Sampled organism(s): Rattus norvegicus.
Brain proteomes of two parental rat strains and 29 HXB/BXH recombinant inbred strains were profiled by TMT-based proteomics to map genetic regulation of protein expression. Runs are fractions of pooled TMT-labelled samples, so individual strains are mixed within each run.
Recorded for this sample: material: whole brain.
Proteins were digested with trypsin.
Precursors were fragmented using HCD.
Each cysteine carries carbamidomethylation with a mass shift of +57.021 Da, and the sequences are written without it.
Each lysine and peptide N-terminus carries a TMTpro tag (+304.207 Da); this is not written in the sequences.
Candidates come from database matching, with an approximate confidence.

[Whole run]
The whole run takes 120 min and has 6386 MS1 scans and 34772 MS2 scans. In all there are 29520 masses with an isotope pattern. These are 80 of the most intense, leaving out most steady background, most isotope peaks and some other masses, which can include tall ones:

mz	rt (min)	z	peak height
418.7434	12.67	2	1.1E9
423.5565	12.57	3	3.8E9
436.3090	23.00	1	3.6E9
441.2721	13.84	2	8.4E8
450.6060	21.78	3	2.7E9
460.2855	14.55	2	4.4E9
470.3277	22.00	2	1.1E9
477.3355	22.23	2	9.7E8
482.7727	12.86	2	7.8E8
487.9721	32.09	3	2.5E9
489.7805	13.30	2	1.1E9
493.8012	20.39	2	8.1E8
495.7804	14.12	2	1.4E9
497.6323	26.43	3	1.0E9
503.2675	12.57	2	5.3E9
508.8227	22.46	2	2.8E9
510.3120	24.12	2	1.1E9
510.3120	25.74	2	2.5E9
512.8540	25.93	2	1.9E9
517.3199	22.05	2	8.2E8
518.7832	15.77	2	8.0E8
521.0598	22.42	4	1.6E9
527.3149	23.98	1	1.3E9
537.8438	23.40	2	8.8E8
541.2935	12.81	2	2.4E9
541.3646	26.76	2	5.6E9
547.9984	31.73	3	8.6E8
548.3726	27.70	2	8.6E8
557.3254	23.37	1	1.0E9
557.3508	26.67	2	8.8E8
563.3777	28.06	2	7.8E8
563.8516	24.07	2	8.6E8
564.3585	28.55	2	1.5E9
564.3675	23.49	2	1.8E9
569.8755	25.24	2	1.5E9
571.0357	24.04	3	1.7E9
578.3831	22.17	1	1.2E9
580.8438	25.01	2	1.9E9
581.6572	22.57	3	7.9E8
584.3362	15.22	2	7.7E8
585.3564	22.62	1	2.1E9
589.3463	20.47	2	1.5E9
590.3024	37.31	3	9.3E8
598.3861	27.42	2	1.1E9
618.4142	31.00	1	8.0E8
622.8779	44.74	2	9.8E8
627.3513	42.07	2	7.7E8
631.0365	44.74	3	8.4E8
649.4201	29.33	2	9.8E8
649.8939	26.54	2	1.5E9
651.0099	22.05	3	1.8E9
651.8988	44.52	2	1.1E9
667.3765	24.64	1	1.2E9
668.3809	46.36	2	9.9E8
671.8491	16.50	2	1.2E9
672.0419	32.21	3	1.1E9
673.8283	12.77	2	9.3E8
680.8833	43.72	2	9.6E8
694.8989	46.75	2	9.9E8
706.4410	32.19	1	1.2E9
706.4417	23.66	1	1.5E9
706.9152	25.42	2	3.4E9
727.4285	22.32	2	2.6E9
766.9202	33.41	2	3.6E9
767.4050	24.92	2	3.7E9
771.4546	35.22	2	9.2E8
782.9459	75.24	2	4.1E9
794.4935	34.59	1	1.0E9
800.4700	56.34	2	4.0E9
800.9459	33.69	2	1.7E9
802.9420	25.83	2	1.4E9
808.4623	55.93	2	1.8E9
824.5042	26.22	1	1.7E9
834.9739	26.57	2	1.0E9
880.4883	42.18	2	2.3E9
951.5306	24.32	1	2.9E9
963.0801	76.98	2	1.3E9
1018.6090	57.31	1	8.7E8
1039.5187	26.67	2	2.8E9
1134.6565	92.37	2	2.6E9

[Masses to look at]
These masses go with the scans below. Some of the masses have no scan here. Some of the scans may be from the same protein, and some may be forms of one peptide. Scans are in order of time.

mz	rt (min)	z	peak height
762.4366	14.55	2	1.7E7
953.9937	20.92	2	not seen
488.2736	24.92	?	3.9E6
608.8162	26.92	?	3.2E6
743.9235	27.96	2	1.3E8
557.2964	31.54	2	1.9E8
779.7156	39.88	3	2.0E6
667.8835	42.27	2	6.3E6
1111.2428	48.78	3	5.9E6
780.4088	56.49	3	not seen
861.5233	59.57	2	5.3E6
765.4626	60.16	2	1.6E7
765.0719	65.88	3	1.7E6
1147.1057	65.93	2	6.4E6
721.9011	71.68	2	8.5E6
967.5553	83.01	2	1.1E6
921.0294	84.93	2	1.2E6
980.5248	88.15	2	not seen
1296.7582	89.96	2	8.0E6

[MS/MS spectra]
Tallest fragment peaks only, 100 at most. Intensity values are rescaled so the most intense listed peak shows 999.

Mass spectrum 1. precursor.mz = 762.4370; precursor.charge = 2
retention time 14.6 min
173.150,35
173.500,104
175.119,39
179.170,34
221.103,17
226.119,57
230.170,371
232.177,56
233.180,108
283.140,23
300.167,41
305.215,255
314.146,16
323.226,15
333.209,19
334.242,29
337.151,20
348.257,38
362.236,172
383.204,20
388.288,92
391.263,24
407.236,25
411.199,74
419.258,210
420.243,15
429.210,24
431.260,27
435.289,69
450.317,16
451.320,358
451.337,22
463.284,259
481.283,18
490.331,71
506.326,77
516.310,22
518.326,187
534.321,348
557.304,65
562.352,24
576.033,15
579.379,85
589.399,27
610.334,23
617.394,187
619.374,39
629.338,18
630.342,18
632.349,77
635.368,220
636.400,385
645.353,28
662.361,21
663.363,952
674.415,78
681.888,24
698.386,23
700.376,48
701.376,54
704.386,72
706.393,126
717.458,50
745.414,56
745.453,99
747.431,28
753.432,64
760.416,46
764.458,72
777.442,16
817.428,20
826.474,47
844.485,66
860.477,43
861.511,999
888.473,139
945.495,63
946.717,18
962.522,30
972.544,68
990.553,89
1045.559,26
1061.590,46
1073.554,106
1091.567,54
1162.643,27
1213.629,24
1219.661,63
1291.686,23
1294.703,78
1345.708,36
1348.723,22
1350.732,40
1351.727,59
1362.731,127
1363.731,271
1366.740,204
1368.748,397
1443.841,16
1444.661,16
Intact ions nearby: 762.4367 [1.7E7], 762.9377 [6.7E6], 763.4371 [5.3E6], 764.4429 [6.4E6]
Explained peaks: 451.320 [y1] | 579.379 [y2] | 636.400 [y3] | 764.458 [y4] | 861.511 [y5] | 431.260 [y5++] | 990.553 [y6] | 1061.590 [y7] | 1162.643 [y8] | 362.236 [b1] | 463.284 [b2] | 534.321 [b3] | 663.363 [b4] | 760.416 [b5] | 888.473 [b6] | 945.495 [b7] | 1073.554 [b8] | 562.352 [y2-NH3] | 619.374 [y3-NH3] | 747.431 [y4-NH3] | 844.485 [y5-NH3] | 972.544 [y6-H2O] | 516.310 [b3-H2O] | 645.353 [b4-H2O] | 334.242 [a1] | 435.289 [a2] | 506.326 [a3] | 635.368 [a4] | 860.477 [a6] | 1045.559 [a8] | 753.432 [precursor-H2O++] | 226.119 [int PQ] | 283.140 [int PQG] | 314.146 [int QGQ] | 411.199 [int PQGQ] | 305.215 [intact tag]
Best candidate: GTAEPQGQK
Posterior probability: 99%
Other possibilities: nothing close

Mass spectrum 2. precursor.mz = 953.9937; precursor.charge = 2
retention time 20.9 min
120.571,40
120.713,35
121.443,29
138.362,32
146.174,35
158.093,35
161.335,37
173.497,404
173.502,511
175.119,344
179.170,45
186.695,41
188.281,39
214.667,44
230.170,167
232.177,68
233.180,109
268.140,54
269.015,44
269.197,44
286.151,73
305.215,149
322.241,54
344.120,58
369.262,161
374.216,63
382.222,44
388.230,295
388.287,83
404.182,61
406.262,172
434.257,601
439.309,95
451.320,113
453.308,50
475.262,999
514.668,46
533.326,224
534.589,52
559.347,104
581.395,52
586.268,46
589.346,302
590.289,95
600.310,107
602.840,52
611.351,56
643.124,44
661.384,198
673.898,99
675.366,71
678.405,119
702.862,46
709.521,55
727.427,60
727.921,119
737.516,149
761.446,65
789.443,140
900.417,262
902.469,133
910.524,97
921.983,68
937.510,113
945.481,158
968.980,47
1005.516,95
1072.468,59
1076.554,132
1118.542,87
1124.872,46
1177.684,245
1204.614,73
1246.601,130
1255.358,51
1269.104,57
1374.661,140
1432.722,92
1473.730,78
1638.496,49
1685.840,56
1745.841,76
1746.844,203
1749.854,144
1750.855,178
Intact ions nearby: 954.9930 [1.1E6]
Explained peaks: 175.119 [y1] | 374.216 [y3] | 475.262 [y4] | 590.289 [y5] | 902.469 [y8] | 1118.542 [y10] | 1246.601 [y11] | 1374.661 [y12] | 1473.730 [y13] | 434.257 [b1] | 533.326 [b2] | 661.384 [b3] | 789.443 [b4] | 1005.516 [b6] | 1076.554 [b7] | 1204.614 [b8] | 1432.722 [b10] | 158.093 [y1-NH3] | 286.151 [y2-NH3] | 406.262 [a1] | 761.446 [a4] | 945.481 [precursor-NH3++] | 305.215 [intact tag]
Best candidate: EVQQSEAQIDTAQR
Posterior probability: 99%
Other possibilities: nothing close

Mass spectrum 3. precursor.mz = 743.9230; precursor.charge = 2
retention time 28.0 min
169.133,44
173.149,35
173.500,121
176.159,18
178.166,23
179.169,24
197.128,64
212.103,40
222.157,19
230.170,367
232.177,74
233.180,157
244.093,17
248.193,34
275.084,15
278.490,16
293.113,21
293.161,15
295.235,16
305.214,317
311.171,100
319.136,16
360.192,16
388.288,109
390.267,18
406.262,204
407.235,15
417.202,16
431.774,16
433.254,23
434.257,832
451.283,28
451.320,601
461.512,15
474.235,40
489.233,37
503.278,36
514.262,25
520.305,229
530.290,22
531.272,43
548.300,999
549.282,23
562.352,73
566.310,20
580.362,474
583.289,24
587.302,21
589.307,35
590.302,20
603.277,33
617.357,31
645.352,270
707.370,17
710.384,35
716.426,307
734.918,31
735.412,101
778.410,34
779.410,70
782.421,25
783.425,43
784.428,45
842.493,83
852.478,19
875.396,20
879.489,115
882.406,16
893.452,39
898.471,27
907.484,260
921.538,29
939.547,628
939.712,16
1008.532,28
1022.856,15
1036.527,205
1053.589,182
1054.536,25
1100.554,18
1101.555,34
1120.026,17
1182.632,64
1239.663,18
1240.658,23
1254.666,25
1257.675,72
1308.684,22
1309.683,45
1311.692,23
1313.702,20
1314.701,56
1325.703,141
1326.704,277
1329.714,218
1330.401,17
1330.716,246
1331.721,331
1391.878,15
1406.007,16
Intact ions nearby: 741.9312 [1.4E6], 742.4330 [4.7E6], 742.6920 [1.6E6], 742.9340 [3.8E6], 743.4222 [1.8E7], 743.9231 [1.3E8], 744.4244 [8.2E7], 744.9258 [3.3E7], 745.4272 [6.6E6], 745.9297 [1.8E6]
Explained peaks: 451.320 [y1] | 580.362 [y2] | 842.493 [y4] | 939.547 [y5] | 1053.589 [y6] | 434.257 [b1] | 548.300 [b2] | 645.352 [b3] | 907.484 [b5] | 1036.527 [b6] | 562.352 [y2-H2O] | 921.538 [y5-H2O] | 530.290 [b2-H2O] | 531.272 [b2-NH3] | 406.262 [a1] | 520.305 [a2] | 617.357 [a3] | 879.489 [a5] | 1008.532 [a6] | 734.918 [precursor-H2O++] | 735.412 [precursor-NH3++] | 169.133 [int PV-CO] | 197.128 [int PV] | 212.103 [int NP] | 293.113 [int YE] | 311.171 [int NPV] | 360.192 [int PVY] | 474.235 [int NPVY] | 489.233 [int PVYE] | 305.214 [intact tag]
Best candidate: ENPVYEK
Posterior probability: 35%
Other possibilities: nothing close

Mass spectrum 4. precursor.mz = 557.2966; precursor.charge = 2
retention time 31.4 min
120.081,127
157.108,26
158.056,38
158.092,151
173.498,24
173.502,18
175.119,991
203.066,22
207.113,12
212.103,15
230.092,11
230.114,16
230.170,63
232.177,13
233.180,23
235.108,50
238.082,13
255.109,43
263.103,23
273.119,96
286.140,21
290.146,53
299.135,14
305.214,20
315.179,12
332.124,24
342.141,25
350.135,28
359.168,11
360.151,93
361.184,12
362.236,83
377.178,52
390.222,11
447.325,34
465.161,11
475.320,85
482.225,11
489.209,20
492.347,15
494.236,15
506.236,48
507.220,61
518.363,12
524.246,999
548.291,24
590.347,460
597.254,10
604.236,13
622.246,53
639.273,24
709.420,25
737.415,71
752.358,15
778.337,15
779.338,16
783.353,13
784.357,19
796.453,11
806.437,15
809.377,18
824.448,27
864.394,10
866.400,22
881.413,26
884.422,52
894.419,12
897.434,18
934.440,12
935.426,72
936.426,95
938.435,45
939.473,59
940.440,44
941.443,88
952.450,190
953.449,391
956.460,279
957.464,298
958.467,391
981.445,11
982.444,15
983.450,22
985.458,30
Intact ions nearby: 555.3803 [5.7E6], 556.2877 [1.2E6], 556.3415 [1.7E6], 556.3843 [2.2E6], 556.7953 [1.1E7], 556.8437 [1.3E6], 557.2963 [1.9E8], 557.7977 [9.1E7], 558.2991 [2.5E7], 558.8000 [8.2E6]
Explained peaks: 175.119 [y1] | 290.146 [y2] | 377.178 [y3] | 524.246 [y4] | 639.273 [y5] | 752.358 [y6] | 362.236 [b1] | 475.320 [b2] | 590.347 [b3] | 737.415 [b4] | 824.448 [b5] | 939.473 [b6] | 157.108 [y1-H2O] | 158.092 [y1-NH3] | 273.119 [y2-NH3] | 359.168 [y3-H2O] | 360.151 [y3-NH3] | 506.236 [y4-H2O] | 507.220 [y4-NH3] | 622.246 [y5-NH3] | 806.437 [b5-H2O] | 447.325 [a2] | 709.420 [a4] | 796.453 [a5] | 548.291 [precursor-H2O++] | 203.066 [int SD] | 207.113 [int FS-CO] | 235.108 [int FS] | 263.103 [int DF] | 332.124 [int DFS-H2O] | 350.135 [int DFS] | 465.161 [int DFSD] | 120.081 [immonium F] | 305.214 [intact tag]
Best candidate: GLDFSDR
Posterior probability: 99%
Other possibilities: nothing close

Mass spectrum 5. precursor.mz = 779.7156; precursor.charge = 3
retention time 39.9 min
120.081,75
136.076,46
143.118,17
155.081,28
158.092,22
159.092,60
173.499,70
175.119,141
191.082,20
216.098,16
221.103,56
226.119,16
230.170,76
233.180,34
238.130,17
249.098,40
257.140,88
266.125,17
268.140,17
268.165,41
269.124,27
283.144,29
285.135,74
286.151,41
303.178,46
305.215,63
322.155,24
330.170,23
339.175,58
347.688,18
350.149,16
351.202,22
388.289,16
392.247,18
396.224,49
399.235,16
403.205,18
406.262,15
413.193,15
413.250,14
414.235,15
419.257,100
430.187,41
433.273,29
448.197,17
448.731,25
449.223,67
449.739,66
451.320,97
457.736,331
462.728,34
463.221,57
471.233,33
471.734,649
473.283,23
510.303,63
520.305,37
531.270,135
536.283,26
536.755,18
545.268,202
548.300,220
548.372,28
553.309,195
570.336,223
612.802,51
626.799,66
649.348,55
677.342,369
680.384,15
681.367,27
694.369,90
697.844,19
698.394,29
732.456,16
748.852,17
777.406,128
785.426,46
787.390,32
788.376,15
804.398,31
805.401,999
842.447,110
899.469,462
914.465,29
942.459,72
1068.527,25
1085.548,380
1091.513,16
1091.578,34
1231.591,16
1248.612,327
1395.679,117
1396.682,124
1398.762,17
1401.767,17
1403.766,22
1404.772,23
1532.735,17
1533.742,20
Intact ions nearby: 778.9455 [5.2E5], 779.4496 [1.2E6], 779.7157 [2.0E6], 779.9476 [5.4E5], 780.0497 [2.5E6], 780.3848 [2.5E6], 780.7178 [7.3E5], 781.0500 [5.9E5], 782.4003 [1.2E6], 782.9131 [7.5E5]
Explained peaks: 175.119 [y1] | 303.178 [y2] | 473.283 [y4] | 570.336 [y5] | 698.394 [y6] | 785.426 [y7] | 842.447 [y8] | 899.469 [y9] | 1085.548 [y10] | 1248.612 [y11] | 1395.679 [y12] | 1532.735 [y13] | 419.257 [b1] | 548.300 [b2] | 677.342 [b3] | 805.401 [b4] | 942.459 [b5] | 471.734 [b5++] | 545.268 [b6++] | 626.799 [b7++] | 158.092 [y1-NH3] | 286.151 [y2-NH3] | 399.235 [y3-NH3] | 553.309 [y5-NH3] | 681.367 [y6-NH3] | 1068.527 [y10-NH3] | 1231.591 [y11-NH3] | 531.270 [b2-NH3] | 787.390 [b4-H2O] | 788.376 [b4-NH3] | 462.728 [b5-H2O++] | 463.221 [b5-NH3++] | 536.755 [b6-NH3++] | 520.305 [a2] | 649.348 [a3] | 777.406 [a4] | 914.465 [a5] | 155.081 [int PG] | 216.098 [int SQ] | 226.119 [int QP] | 238.130 [int QH-CO] | 257.140 [int HF-CO] | 266.125 [int QH] | 268.165 [int PGI] | 285.135 [int HF] | 322.155 [int YW-CO] | 350.149 [int YW] | 396.224 [int QPGI] | 413.193 [int QHF] | 448.197 [int HFY] | 120.081 [immonium F] | 136.076 [immonium Y] | 159.092 [immonium W] | 305.215 [intact tag] | 1396.682 [y12 M+1] | 1533.742 [y13 M+1]
Best candidate: NEEQHFYWGGSQPGIQR
Posterior probability: 99%
Other possibilities: nothing close

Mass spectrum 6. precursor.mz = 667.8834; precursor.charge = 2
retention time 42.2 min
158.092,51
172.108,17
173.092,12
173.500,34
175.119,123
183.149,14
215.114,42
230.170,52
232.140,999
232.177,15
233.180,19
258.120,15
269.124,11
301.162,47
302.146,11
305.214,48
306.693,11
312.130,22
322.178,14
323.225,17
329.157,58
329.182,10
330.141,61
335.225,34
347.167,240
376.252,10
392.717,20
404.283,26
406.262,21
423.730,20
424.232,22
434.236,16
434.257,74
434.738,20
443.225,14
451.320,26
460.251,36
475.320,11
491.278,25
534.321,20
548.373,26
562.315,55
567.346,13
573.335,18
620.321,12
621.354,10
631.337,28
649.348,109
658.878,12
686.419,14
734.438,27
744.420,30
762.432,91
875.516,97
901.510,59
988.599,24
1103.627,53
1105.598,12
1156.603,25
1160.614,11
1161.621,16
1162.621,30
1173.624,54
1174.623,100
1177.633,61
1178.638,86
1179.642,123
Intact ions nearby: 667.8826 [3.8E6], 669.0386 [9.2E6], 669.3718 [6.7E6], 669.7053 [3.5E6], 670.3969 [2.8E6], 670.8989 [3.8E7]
Explained peaks: 175.119 [y1] | 232.140 [y2] | 347.167 [y3] | 460.251 [y4] | 573.335 [y5] | 686.419 [y6] | 901.510 [y9] | 434.257 [b1] | 491.278 [b2] | 562.315 [b3] | 649.348 [b4] | 762.432 [b5] | 875.516 [b6] | 988.599 [b7] | 1103.627 [b8] | 158.092 [y1-NH3] | 215.114 [y2-NH3] | 329.157 [y3-H2O] | 330.141 [y3-NH3] | 443.225 [y4-NH3] | 631.337 [b4-H2O] | 744.420 [b5-H2O] | 406.262 [a1] | 534.321 [a3] | 621.354 [a4] | 734.438 [a5] | 658.878 [precursor-H2O++] | 329.182 [int GASI] | 305.214 [intact tag]
Best candidate: EGASILLDGR
Posterior probability: 99%
Other possibilities: nothing close

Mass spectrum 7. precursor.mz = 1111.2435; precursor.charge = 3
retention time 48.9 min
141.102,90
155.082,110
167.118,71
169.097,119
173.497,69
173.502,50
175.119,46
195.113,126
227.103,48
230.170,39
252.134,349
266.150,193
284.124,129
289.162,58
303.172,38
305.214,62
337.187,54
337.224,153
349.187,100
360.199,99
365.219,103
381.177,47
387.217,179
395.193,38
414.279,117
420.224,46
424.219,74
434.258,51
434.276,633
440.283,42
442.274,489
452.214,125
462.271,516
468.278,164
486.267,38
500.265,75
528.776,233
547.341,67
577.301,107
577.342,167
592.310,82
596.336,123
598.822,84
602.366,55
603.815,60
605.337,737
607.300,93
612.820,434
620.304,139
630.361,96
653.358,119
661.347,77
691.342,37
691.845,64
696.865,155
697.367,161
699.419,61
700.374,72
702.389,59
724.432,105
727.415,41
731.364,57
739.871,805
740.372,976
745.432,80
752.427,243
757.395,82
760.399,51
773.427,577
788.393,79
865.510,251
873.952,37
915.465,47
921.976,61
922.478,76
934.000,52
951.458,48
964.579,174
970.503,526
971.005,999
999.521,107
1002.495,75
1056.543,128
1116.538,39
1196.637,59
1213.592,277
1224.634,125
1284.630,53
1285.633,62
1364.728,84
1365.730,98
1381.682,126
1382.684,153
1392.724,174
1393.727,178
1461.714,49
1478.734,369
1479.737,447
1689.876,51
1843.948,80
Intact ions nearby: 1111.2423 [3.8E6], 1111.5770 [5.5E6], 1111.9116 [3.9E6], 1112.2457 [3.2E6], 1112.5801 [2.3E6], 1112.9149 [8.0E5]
Explained peaks: 175.119 [y1] | 289.162 [y3] | 360.199 [y4] | 700.374 [y8] | 757.395 [y9] | 915.465 [y11] | 1002.495 [y12] | 1116.538 [y13] | 1213.592 [y14] | 607.300 [y14++] | 1284.630 [y15] | 1381.682 [y16] | 691.342 [y16++] | 1478.734 [y17] | 739.871 [y17++] | 921.976 [y21++] | 970.503 [y22++] | 442.274 [b1] | 605.337 [b2] | 303.172 [b2++] | 702.389 [b3] | 773.427 [b4] | 387.217 [b4++] | 999.521 [b6] | 500.265 [b6++] | 1056.543 [b7] | 528.776 [b7++] | 577.301 [b8++] | 1224.634 [b9] | 612.820 [b9++] | 661.347 [b10++] | 1392.724 [b11] | 696.865 [b11++] | 740.372 [y9-NH3] | 1461.714 [y17-NH3] | 731.364 [y17-NH3++] | 603.815 [b9-H2O++] | 414.279 [a1] | 577.342 [a2] | 745.432 [a4] | 1196.637 [a9] | 1364.728 [a11] | 141.102 [int PA-CO] | 155.082 [int GP] | 167.118 [int PP-CO] | 169.097 [int PA] | 195.113 [int PP] | 227.103 [int PE] | 252.134 [int PPG] | 266.150 [int PAP] | 284.124 [int PEG] | 337.187 [int PAPA] | 349.187 [int PPGP] | 365.219 [int PGPL] | 381.177 [int PEGP] | 395.193 [int PAPE] | 420.224 [int PAPPG] | 452.214 [int PAPEG] | 462.271 [int PPGPL] | 305.214 [intact tag] | 697.367 [b11++ M+1] | 922.478 [y21++ M+1] | 971.005 [y22++ M+1] | 1285.633 [y15 M+1] | 1365.730 [a11 M+1] | 1382.684 [y16 M+1] | 1393.727 [b11 M+1] | 1479.737 [y17 M+1]
Best candidate: HYPAPEGPAPAPPGPLPPAPNSGTGPSGVAGGR
Posterior probability: 99%
Other possibilities: nothing close

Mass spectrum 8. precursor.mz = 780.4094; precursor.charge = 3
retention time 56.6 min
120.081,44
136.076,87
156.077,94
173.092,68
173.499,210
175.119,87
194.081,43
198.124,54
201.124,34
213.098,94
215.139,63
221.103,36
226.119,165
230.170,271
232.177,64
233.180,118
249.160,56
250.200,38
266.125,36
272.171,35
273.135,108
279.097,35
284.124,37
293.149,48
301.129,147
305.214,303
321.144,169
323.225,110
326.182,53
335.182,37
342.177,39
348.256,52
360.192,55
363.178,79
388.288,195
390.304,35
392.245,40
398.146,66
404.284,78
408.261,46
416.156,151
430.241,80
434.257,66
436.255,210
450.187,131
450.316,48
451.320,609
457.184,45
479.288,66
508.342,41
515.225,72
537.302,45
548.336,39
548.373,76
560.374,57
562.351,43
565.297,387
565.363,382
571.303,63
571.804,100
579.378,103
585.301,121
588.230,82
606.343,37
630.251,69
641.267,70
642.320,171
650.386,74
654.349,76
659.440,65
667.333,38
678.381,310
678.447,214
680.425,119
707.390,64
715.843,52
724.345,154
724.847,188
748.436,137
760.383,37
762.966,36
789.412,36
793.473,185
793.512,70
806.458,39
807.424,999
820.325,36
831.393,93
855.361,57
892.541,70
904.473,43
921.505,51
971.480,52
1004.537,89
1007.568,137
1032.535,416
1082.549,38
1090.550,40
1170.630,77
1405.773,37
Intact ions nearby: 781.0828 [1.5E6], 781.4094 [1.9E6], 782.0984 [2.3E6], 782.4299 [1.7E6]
Explained peaks: 451.320 [y1] | 565.363 [y2] | 678.447 [y3] | 793.473 [y4] | 892.541 [y5] | 1007.568 [y6] | 1170.630 [y7] | 654.349 [y8++] | 436.255 [b1] | 565.297 [b2] | 678.381 [b3] | 807.424 [b4] | 904.473 [b5] | 1032.535 [b6] | 585.301 [b7++] | 724.345 [b9++] | 831.393 [b11++] | 548.336 [y2-NH3] | 789.412 [b4-H2O] | 408.261 [a1] | 537.302 [a2] | 650.386 [a3] | 1004.537 [a6] | 198.124 [int PQ-CO] | 226.119 [int PQ] | 266.125 [int QH] | 273.135 [int HY-CO] | 279.097 [int YD] | 301.129 [int HY] | 363.178 [int PQH] | 416.156 [int HYD] | 515.225 [int HYDV] | 641.267 [int PQHYD] | 136.076 [immonium Y] | 305.214 [intact tag] | 724.847 [b9++ M+1]
Best candidate: MELEPQHYDVDINK
Posterior probability: 99%
Other possibilities: nothing close

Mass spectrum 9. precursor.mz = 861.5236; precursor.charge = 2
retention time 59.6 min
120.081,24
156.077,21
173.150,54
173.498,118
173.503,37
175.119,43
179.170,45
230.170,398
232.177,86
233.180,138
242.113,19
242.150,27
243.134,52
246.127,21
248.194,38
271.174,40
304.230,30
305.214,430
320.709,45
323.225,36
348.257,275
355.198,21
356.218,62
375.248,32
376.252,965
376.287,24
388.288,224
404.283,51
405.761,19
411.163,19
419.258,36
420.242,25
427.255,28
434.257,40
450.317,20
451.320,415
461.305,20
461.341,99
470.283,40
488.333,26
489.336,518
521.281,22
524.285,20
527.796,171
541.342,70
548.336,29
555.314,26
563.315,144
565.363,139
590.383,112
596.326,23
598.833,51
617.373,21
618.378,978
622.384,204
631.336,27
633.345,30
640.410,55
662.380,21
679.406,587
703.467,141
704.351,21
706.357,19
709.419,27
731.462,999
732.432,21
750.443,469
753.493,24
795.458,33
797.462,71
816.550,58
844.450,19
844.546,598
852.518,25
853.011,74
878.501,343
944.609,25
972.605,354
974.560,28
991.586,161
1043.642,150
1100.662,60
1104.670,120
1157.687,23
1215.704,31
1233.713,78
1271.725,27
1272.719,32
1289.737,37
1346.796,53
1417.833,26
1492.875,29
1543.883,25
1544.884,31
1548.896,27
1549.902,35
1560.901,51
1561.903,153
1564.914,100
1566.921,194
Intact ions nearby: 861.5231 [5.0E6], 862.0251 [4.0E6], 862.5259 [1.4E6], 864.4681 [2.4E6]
Explained peaks: 451.320 [y1] | 565.363 [y2] | 622.384 [y3] | 679.406 [y4] | 750.443 [y5] | 878.501 [y6] | 991.586 [y7] | 1104.670 [y8] | 1233.713 [y9] | 1346.796 [y10] | 376.252 [b1] | 489.336 [b2] | 618.378 [b3] | 731.462 [b4] | 844.546 [b5] | 972.605 [b6] | 1043.642 [b7] | 1100.662 [b8] | 1157.687 [b9] | 1271.725 [b10] | 548.336 [y2-NH3] | 662.380 [y4-NH3] | 974.560 [y7-NH3] | 1215.704 [y9-H2O] | 348.257 [a1] | 461.341 [a2] | 590.383 [a3] | 703.467 [a4] | 816.550 [a5] | 944.609 [a6] | 852.518 [precursor-H2O++] | 853.011 [precursor-NH3++] | 242.150 [int IQ] | 243.134 [int IE] | 356.218 [int IEL] | 305.214 [intact tag] | 1272.719 [b10 M+1]
Best candidate: AIELIQAGGNK
Posterior probability: 99%
Other possibilities: nothing close

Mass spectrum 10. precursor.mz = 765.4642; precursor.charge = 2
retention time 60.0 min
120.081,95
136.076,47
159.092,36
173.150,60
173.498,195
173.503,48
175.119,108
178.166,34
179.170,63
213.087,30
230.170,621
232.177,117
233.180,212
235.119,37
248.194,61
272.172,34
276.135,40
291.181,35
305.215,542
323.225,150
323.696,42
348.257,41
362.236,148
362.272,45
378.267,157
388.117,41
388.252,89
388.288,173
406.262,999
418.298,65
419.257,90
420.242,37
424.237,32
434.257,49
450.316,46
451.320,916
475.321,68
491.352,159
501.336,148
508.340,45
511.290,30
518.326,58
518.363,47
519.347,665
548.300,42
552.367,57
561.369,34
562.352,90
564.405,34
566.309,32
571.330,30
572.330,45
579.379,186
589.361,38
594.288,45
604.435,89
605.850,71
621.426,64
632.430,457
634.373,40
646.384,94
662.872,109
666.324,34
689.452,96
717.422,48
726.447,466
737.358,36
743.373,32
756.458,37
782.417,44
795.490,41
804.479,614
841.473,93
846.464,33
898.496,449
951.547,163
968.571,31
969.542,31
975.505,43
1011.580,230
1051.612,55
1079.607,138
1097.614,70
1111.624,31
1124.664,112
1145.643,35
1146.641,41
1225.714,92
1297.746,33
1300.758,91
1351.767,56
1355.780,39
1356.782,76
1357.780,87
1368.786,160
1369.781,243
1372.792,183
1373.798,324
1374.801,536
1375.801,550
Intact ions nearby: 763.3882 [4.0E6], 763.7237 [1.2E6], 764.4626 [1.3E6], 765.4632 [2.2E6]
Explained peaks: 451.320 [y1] | 579.379 [y2] | 726.447 [y3] | 841.473 [y4] | 898.496 [y5] | 1011.580 [y6] | 1124.664 [y7] | 406.262 [b1] | 519.347 [b2] | 632.430 [b3] | 689.452 [b4] | 804.479 [b5] | 951.547 [b6] | 1079.607 [b7] | 561.369 [y2-H2O] | 562.352 [y2-NH3] | 501.336 [b2-H2O] | 378.267 [a1] | 491.352 [a2] | 604.435 [a3] | 1051.612 [a7] | 756.458 [precursor-H2O++] | 276.135 [int FQ] | 120.081 [immonium F] | 305.215 [intact tag]
Best candidate: TIIGDFQK
Posterior probability: 99%
Other possibilities: nothing close

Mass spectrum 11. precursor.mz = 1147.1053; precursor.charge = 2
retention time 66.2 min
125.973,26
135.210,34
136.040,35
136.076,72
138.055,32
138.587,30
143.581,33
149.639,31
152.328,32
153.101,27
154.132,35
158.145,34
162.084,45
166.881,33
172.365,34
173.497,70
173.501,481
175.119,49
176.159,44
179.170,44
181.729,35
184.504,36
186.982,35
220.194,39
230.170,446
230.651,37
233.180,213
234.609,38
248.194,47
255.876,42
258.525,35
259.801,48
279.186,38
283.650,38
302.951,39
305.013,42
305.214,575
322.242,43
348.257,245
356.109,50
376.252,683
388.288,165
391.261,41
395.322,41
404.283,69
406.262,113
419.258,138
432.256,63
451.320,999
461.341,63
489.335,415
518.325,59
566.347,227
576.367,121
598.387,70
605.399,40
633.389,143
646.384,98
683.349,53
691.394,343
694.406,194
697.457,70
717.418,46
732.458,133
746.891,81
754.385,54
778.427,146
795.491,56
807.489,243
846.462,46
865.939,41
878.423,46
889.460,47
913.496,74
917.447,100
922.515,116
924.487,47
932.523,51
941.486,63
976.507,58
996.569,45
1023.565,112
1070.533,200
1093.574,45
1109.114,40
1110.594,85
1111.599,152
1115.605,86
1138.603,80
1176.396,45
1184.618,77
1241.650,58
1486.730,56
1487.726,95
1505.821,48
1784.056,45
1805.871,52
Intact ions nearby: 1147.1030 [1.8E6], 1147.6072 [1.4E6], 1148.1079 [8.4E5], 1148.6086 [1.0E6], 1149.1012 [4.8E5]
Explained peaks: 451.320 [y1] | 566.347 [y2] | 694.406 [y3] | 807.489 [y4] | 922.515 [y5] | 1023.565 [y6] | 1110.594 [y7] | 376.252 [b1] | 489.335 [b2] | 576.367 [b3] | 691.394 [b4] | 778.427 [b5] | 941.486 [b6] | 1070.533 [b7] | 1486.730 [b11] | 1093.574 [y7-NH3] | 348.257 [a1] | 461.341 [a2] | 913.496 [a6] | 1138.603 [precursor-NH3++] | 136.076 [immonium Y] | 305.214 [intact tag] | 1487.726 [b11 M+1]
Best candidate: ALSDSYELSTDLQDK
Posterior probability: 99%
Other possibilities: nothing close

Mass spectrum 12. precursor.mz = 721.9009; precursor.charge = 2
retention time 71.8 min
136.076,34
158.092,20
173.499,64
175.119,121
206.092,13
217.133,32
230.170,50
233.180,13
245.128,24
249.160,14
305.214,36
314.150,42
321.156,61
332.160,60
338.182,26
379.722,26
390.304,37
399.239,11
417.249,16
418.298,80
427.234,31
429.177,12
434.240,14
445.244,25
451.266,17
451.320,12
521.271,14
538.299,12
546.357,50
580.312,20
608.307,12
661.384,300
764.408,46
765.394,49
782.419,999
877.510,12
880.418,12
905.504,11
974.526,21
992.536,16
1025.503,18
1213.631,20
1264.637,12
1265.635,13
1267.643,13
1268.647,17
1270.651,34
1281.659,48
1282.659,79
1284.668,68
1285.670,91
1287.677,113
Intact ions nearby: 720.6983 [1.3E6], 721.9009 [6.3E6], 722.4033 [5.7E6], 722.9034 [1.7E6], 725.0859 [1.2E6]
Explained peaks: 175.119 [y1] | 338.182 [y2] | 451.266 [y3] | 538.299 [y4] | 782.419 [y6] | 1025.503 [y8] | 418.298 [b1] | 546.357 [b2] | 661.384 [b3] | 905.504 [b5] | 992.536 [b6] | 158.092 [y1-NH3] | 321.156 [y2-NH3] | 434.240 [y3-NH3] | 521.271 [y4-NH3] | 764.408 [y6-H2O] | 765.394 [y6-NH3] | 880.418 [y7-NH3] | 974.526 [b6-H2O] | 390.304 [a1] | 877.510 [a5] | 217.133 [int PF-CO] | 245.128 [int PF] | 314.150 [int PFS-H2O] | 332.160 [int PFS] | 445.244 [int PFSL] | 608.307 [int PFSLY] | 136.076 [immonium Y] | 305.214 [intact tag]
Best candidate: LQDPFSLYR
Posterior probability: 99%
Other possibilities: nothing close

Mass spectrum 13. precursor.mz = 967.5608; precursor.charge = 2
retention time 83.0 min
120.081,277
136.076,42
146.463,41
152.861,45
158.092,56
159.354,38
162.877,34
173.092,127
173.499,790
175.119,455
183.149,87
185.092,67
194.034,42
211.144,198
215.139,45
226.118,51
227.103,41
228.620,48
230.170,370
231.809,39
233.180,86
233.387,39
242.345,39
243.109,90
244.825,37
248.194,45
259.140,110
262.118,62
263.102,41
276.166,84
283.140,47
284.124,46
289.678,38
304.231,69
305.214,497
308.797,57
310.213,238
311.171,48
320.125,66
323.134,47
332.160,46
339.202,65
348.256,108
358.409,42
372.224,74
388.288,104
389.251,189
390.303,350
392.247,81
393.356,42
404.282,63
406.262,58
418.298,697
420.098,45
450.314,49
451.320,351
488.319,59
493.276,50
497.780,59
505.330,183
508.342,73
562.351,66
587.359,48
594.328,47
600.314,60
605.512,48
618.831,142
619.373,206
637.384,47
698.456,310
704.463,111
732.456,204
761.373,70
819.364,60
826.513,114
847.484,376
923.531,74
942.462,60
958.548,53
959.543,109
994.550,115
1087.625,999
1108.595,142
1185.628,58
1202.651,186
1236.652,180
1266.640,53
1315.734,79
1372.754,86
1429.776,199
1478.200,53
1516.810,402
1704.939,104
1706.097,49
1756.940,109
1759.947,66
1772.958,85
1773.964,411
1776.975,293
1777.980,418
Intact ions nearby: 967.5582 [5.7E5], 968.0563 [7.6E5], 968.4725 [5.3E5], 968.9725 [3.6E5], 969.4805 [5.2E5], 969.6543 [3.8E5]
Explained peaks: 175.119 [y1] | 276.166 [y2] | 389.251 [y3] | 488.319 [y4] | 698.456 [y6] | 826.513 [y7] | 1087.625 [y9] | 1202.651 [y10] | 1315.734 [y11] | 1372.754 [y12] | 1429.776 [y13] | 1516.810 [y14] | 418.298 [b1] | 505.330 [b2] | 562.351 [b3] | 619.373 [b4] | 732.456 [b5] | 847.484 [b6] | 994.550 [b7] | 1108.595 [b8] | 1236.652 [b9] | 158.092 [y1-NH3] | 259.140 [y2-NH3] | 372.224 [y3-NH3] | 923.531 [y8-NH3] | 1185.628 [y10-NH3] | 390.303 [a1] | 704.463 [a5] | 958.548 [precursor-H2O++] | 183.149 [int PL-CO] | 211.144 [int PL] | 215.139 [int IT] | 226.118 [int QP] | 243.109 [int NQ] | 262.118 [int FN] | 263.102 [int DF] | 310.213 [int PLV] | 339.202 [int QPL] | 120.081 [immonium F] | 305.214 [intact tag]
Best candidate: LSGGIDFNQPLVITR
Posterior probability: 90%
Other possibilities: nothing close

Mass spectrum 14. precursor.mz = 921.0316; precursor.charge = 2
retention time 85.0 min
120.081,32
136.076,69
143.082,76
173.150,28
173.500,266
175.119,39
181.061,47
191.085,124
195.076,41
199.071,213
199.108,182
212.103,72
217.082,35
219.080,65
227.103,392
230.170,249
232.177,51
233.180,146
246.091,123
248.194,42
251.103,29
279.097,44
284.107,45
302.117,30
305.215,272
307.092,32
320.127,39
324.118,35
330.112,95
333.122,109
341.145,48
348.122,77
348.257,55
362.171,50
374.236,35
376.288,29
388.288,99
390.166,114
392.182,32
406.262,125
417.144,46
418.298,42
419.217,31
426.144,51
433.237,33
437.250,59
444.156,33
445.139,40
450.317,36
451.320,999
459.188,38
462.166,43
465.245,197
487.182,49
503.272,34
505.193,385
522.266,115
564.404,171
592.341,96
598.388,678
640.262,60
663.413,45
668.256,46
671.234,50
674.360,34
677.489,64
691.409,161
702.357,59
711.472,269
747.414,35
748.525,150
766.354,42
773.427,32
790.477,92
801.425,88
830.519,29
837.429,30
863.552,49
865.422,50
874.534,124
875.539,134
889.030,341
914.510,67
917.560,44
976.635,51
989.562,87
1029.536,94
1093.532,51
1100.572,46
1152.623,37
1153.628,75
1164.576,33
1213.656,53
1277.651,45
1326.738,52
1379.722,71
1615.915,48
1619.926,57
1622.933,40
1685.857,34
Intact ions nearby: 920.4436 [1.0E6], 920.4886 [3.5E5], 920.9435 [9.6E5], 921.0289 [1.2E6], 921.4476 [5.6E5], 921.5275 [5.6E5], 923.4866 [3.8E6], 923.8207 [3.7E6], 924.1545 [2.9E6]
Explained peaks: 451.320 [y1] | 564.404 [y2] | 677.489 [y3] | 748.525 [y4] | 863.552 [y5] | 976.635 [y6] | 465.245 [b1] | 522.266 [b2] | 766.354 [b4] | 865.422 [b5] | 1093.532 [b7] | 1164.576 [b8] | 1277.651 [b9] | 702.357 [b4-CH4SO] | 801.425 [b5-CH4SO] | 914.510 [b6-CH4SO] | 1029.536 [b7-CH4SO] | 1100.572 [b8-CH4SO] | 1213.656 [b9-CH4SO] | 1326.738 [b10-CH4SO] | 437.250 [a1] | 837.429 [a5] | 889.030 [precursor-CH4SO++] | 302.117 [int GPM[Oxidation]] | 305.215 [intact tag]
Best candidate: CGPM[Oxidation]VLDALIK
Posterior probability: 99%
Other possibilities: nothing close

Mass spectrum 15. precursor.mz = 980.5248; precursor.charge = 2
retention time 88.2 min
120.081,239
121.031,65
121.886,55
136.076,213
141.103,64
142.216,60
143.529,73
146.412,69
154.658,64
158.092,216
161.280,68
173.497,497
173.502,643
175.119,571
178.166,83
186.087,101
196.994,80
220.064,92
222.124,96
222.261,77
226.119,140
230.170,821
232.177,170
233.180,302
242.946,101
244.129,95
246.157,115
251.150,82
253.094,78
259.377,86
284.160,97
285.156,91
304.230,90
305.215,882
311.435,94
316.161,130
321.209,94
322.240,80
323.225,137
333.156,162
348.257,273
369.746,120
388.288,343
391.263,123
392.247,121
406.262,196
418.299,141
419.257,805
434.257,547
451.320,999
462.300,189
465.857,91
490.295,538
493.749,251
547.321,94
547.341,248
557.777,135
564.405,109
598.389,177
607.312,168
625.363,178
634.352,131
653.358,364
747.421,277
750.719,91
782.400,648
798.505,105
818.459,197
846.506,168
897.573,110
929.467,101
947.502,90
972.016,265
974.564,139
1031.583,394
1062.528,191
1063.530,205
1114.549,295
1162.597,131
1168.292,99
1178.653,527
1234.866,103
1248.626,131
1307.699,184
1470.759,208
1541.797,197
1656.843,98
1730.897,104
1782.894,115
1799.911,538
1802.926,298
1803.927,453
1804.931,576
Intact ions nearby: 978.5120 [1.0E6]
Explained peaks: 175.119 [y1] | 246.157 [y2] | 547.321 [y5] | 634.352 [y6] | 846.506 [y8] | 974.564 [y9] | 1031.583 [y10] | 1178.653 [y11] | 1307.699 [y12] | 1470.759 [y13] | 1541.797 [y14] | 419.257 [b1] | 490.295 [b2] | 653.358 [b3] | 782.400 [b4] | 929.467 [b5] | 1114.549 [b7] | 158.092 [y1-NH3] | 316.161 [y3-NH3] | 391.263 [a1] | 462.300 [a2] | 625.363 [a3] | 972.016 [precursor-NH3++] | 285.156 [int GQV] | 333.156 [int FGQ] | 120.081 [immonium F] | 136.076 [immonium Y] | 305.215 [intact tag]
Best candidate: NAYEFGQVLSTISAR
Posterior probability: 99%
Other possibilities: nothing close

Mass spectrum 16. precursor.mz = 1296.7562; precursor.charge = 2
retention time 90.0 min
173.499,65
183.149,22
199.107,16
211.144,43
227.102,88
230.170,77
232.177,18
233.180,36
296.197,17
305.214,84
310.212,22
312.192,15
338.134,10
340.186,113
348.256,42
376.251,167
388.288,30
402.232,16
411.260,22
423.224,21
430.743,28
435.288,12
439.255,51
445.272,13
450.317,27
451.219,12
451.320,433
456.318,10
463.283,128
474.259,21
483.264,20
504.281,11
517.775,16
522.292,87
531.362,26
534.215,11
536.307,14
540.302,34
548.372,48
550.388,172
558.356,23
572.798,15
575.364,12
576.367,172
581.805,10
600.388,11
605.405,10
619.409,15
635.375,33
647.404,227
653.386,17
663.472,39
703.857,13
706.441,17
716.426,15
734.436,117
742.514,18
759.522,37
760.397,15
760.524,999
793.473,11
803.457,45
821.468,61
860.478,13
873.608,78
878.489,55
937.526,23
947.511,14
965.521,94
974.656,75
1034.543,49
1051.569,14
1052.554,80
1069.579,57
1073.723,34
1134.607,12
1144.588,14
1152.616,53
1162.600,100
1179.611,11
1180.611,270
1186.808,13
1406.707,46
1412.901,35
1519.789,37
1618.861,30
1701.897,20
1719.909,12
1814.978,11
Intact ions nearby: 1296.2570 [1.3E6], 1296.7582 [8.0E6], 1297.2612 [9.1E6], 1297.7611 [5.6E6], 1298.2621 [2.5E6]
Explained peaks: 451.320 [y1] | 550.388 [y2] | 663.472 [y3] | 760.524 [y4] | 873.608 [y5] | 974.656 [y6] | 1073.723 [y7] | 1186.808 [y8] | 1412.901 [y10] | 376.251 [b1] | 463.283 [b2] | 576.367 [b3] | 647.404 [b4] | 734.436 [b5] | 821.468 [b6] | 878.489 [b7] | 965.521 [b8] | 1052.554 [b9] | 1180.611 [b10] | 1406.707 [b12] | 1519.789 [b13] | 1618.861 [b14] | 1719.909 [b15] | 742.514 [y4-H2O] | 445.272 [b2-H2O] | 558.356 [b3-H2O] | 716.426 [b5-H2O] | 803.457 [b6-H2O] | 860.478 [b7-H2O] | 947.511 [b8-H2O] | 1034.543 [b9-H2O] | 1162.600 [b10-H2O] | 1701.897 [b15-H2O] | 1814.978 [b16-H2O] | 348.256 [a1] | 435.288 [a2] | 548.372 [a3] | 619.409 [a4] | 706.441 [a5] | 793.473 [a6] | 937.526 [a8] | 1152.616 [a10] | 183.149 [int IP-CO] | 199.107 [int PE-CO] | 211.144 [int IP] | 227.102 [int PE] | 310.212 [int PLV] | 312.192 [int TIP] | 340.186 [int PEL] | 411.260 [int VTIP] | 439.255 [int PELV] | 540.302 [int PELVT] | 653.386 [int PELVTI] | 305.214 [intact tag]
Best candidate: ASLASSGSSQPELVTIPLVK
Posterior probability: 99%
Other possibilities: nothing close

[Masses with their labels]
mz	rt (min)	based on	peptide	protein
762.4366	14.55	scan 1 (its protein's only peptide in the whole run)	GTAEPQGQK	Abhd16a (rests on one peptide)
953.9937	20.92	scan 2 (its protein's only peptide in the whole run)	EVQQSEAQIDTAQR	Ddx27 (rests on one peptide)
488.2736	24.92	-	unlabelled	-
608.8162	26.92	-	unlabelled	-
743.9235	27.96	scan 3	ENPVYEK (only a guess)	Rpl5, if the peptide is right
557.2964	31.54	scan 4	GLDFSDR	Dctn2
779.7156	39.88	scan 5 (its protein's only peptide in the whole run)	NEEQHFYWGGSQPGIQR	Cntnap1 (rests on one peptide)
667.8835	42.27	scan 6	EGASILLDGR	Aldh6a1
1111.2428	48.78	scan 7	HYPAPEGPAPAPPGPLPPAPNSGTGPSGVAGGR	Iqsec2
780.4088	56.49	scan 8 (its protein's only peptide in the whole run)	MELEPQHYDVDINK	Plekha6 (rests on one peptide)
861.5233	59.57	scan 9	AIELIQAGGNK	Magi3
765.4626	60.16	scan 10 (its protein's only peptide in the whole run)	TIIGDFQK	Syap1 (rests on one peptide)
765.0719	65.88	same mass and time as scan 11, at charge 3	ALSDSYELSTDLQDK	Iqsec2
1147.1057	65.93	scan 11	ALSDSYELSTDLQDK	Iqsec2
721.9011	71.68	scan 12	LQDPFSLYR	Sdhb
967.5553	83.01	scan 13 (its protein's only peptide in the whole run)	LSGGIDFNQPLVITR	Pdlim3 (rests on one peptide)
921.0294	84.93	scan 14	CGPM[Oxidation]VLDALIK	Sdhb
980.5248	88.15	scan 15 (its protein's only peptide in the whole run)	NAYEFGQVLSTISAR	Spag1 (rests on one peptide)
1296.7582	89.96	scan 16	ASLASSGSSQPELVTIPLVK	Magi3

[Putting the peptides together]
- Scans 7 and 11: 2 peptides of IQ motif and Sec7 domain ArfGEF 2 (Iqsec2, A0A8I6GKX8). These scans cover residues 318-332 and 647-679 of its 1488 residues.
- Scans 9 and 16: 2 peptides of Membrane-associated guanylate kinase, WW and PDZ domain-containing protein 3 (Magi3, Q9JK71). These scans cover residues 567-586 and 1085-1095 of its 1470 residues.
- Scans 12 and 14: 2 peptides of Succinate dehydrogenase [ubiquinone] iron-sulfur subunit, mitochondrial (Sdhb, P21913). These scans cover residues 70-80 and 236-244 of its 282 residues.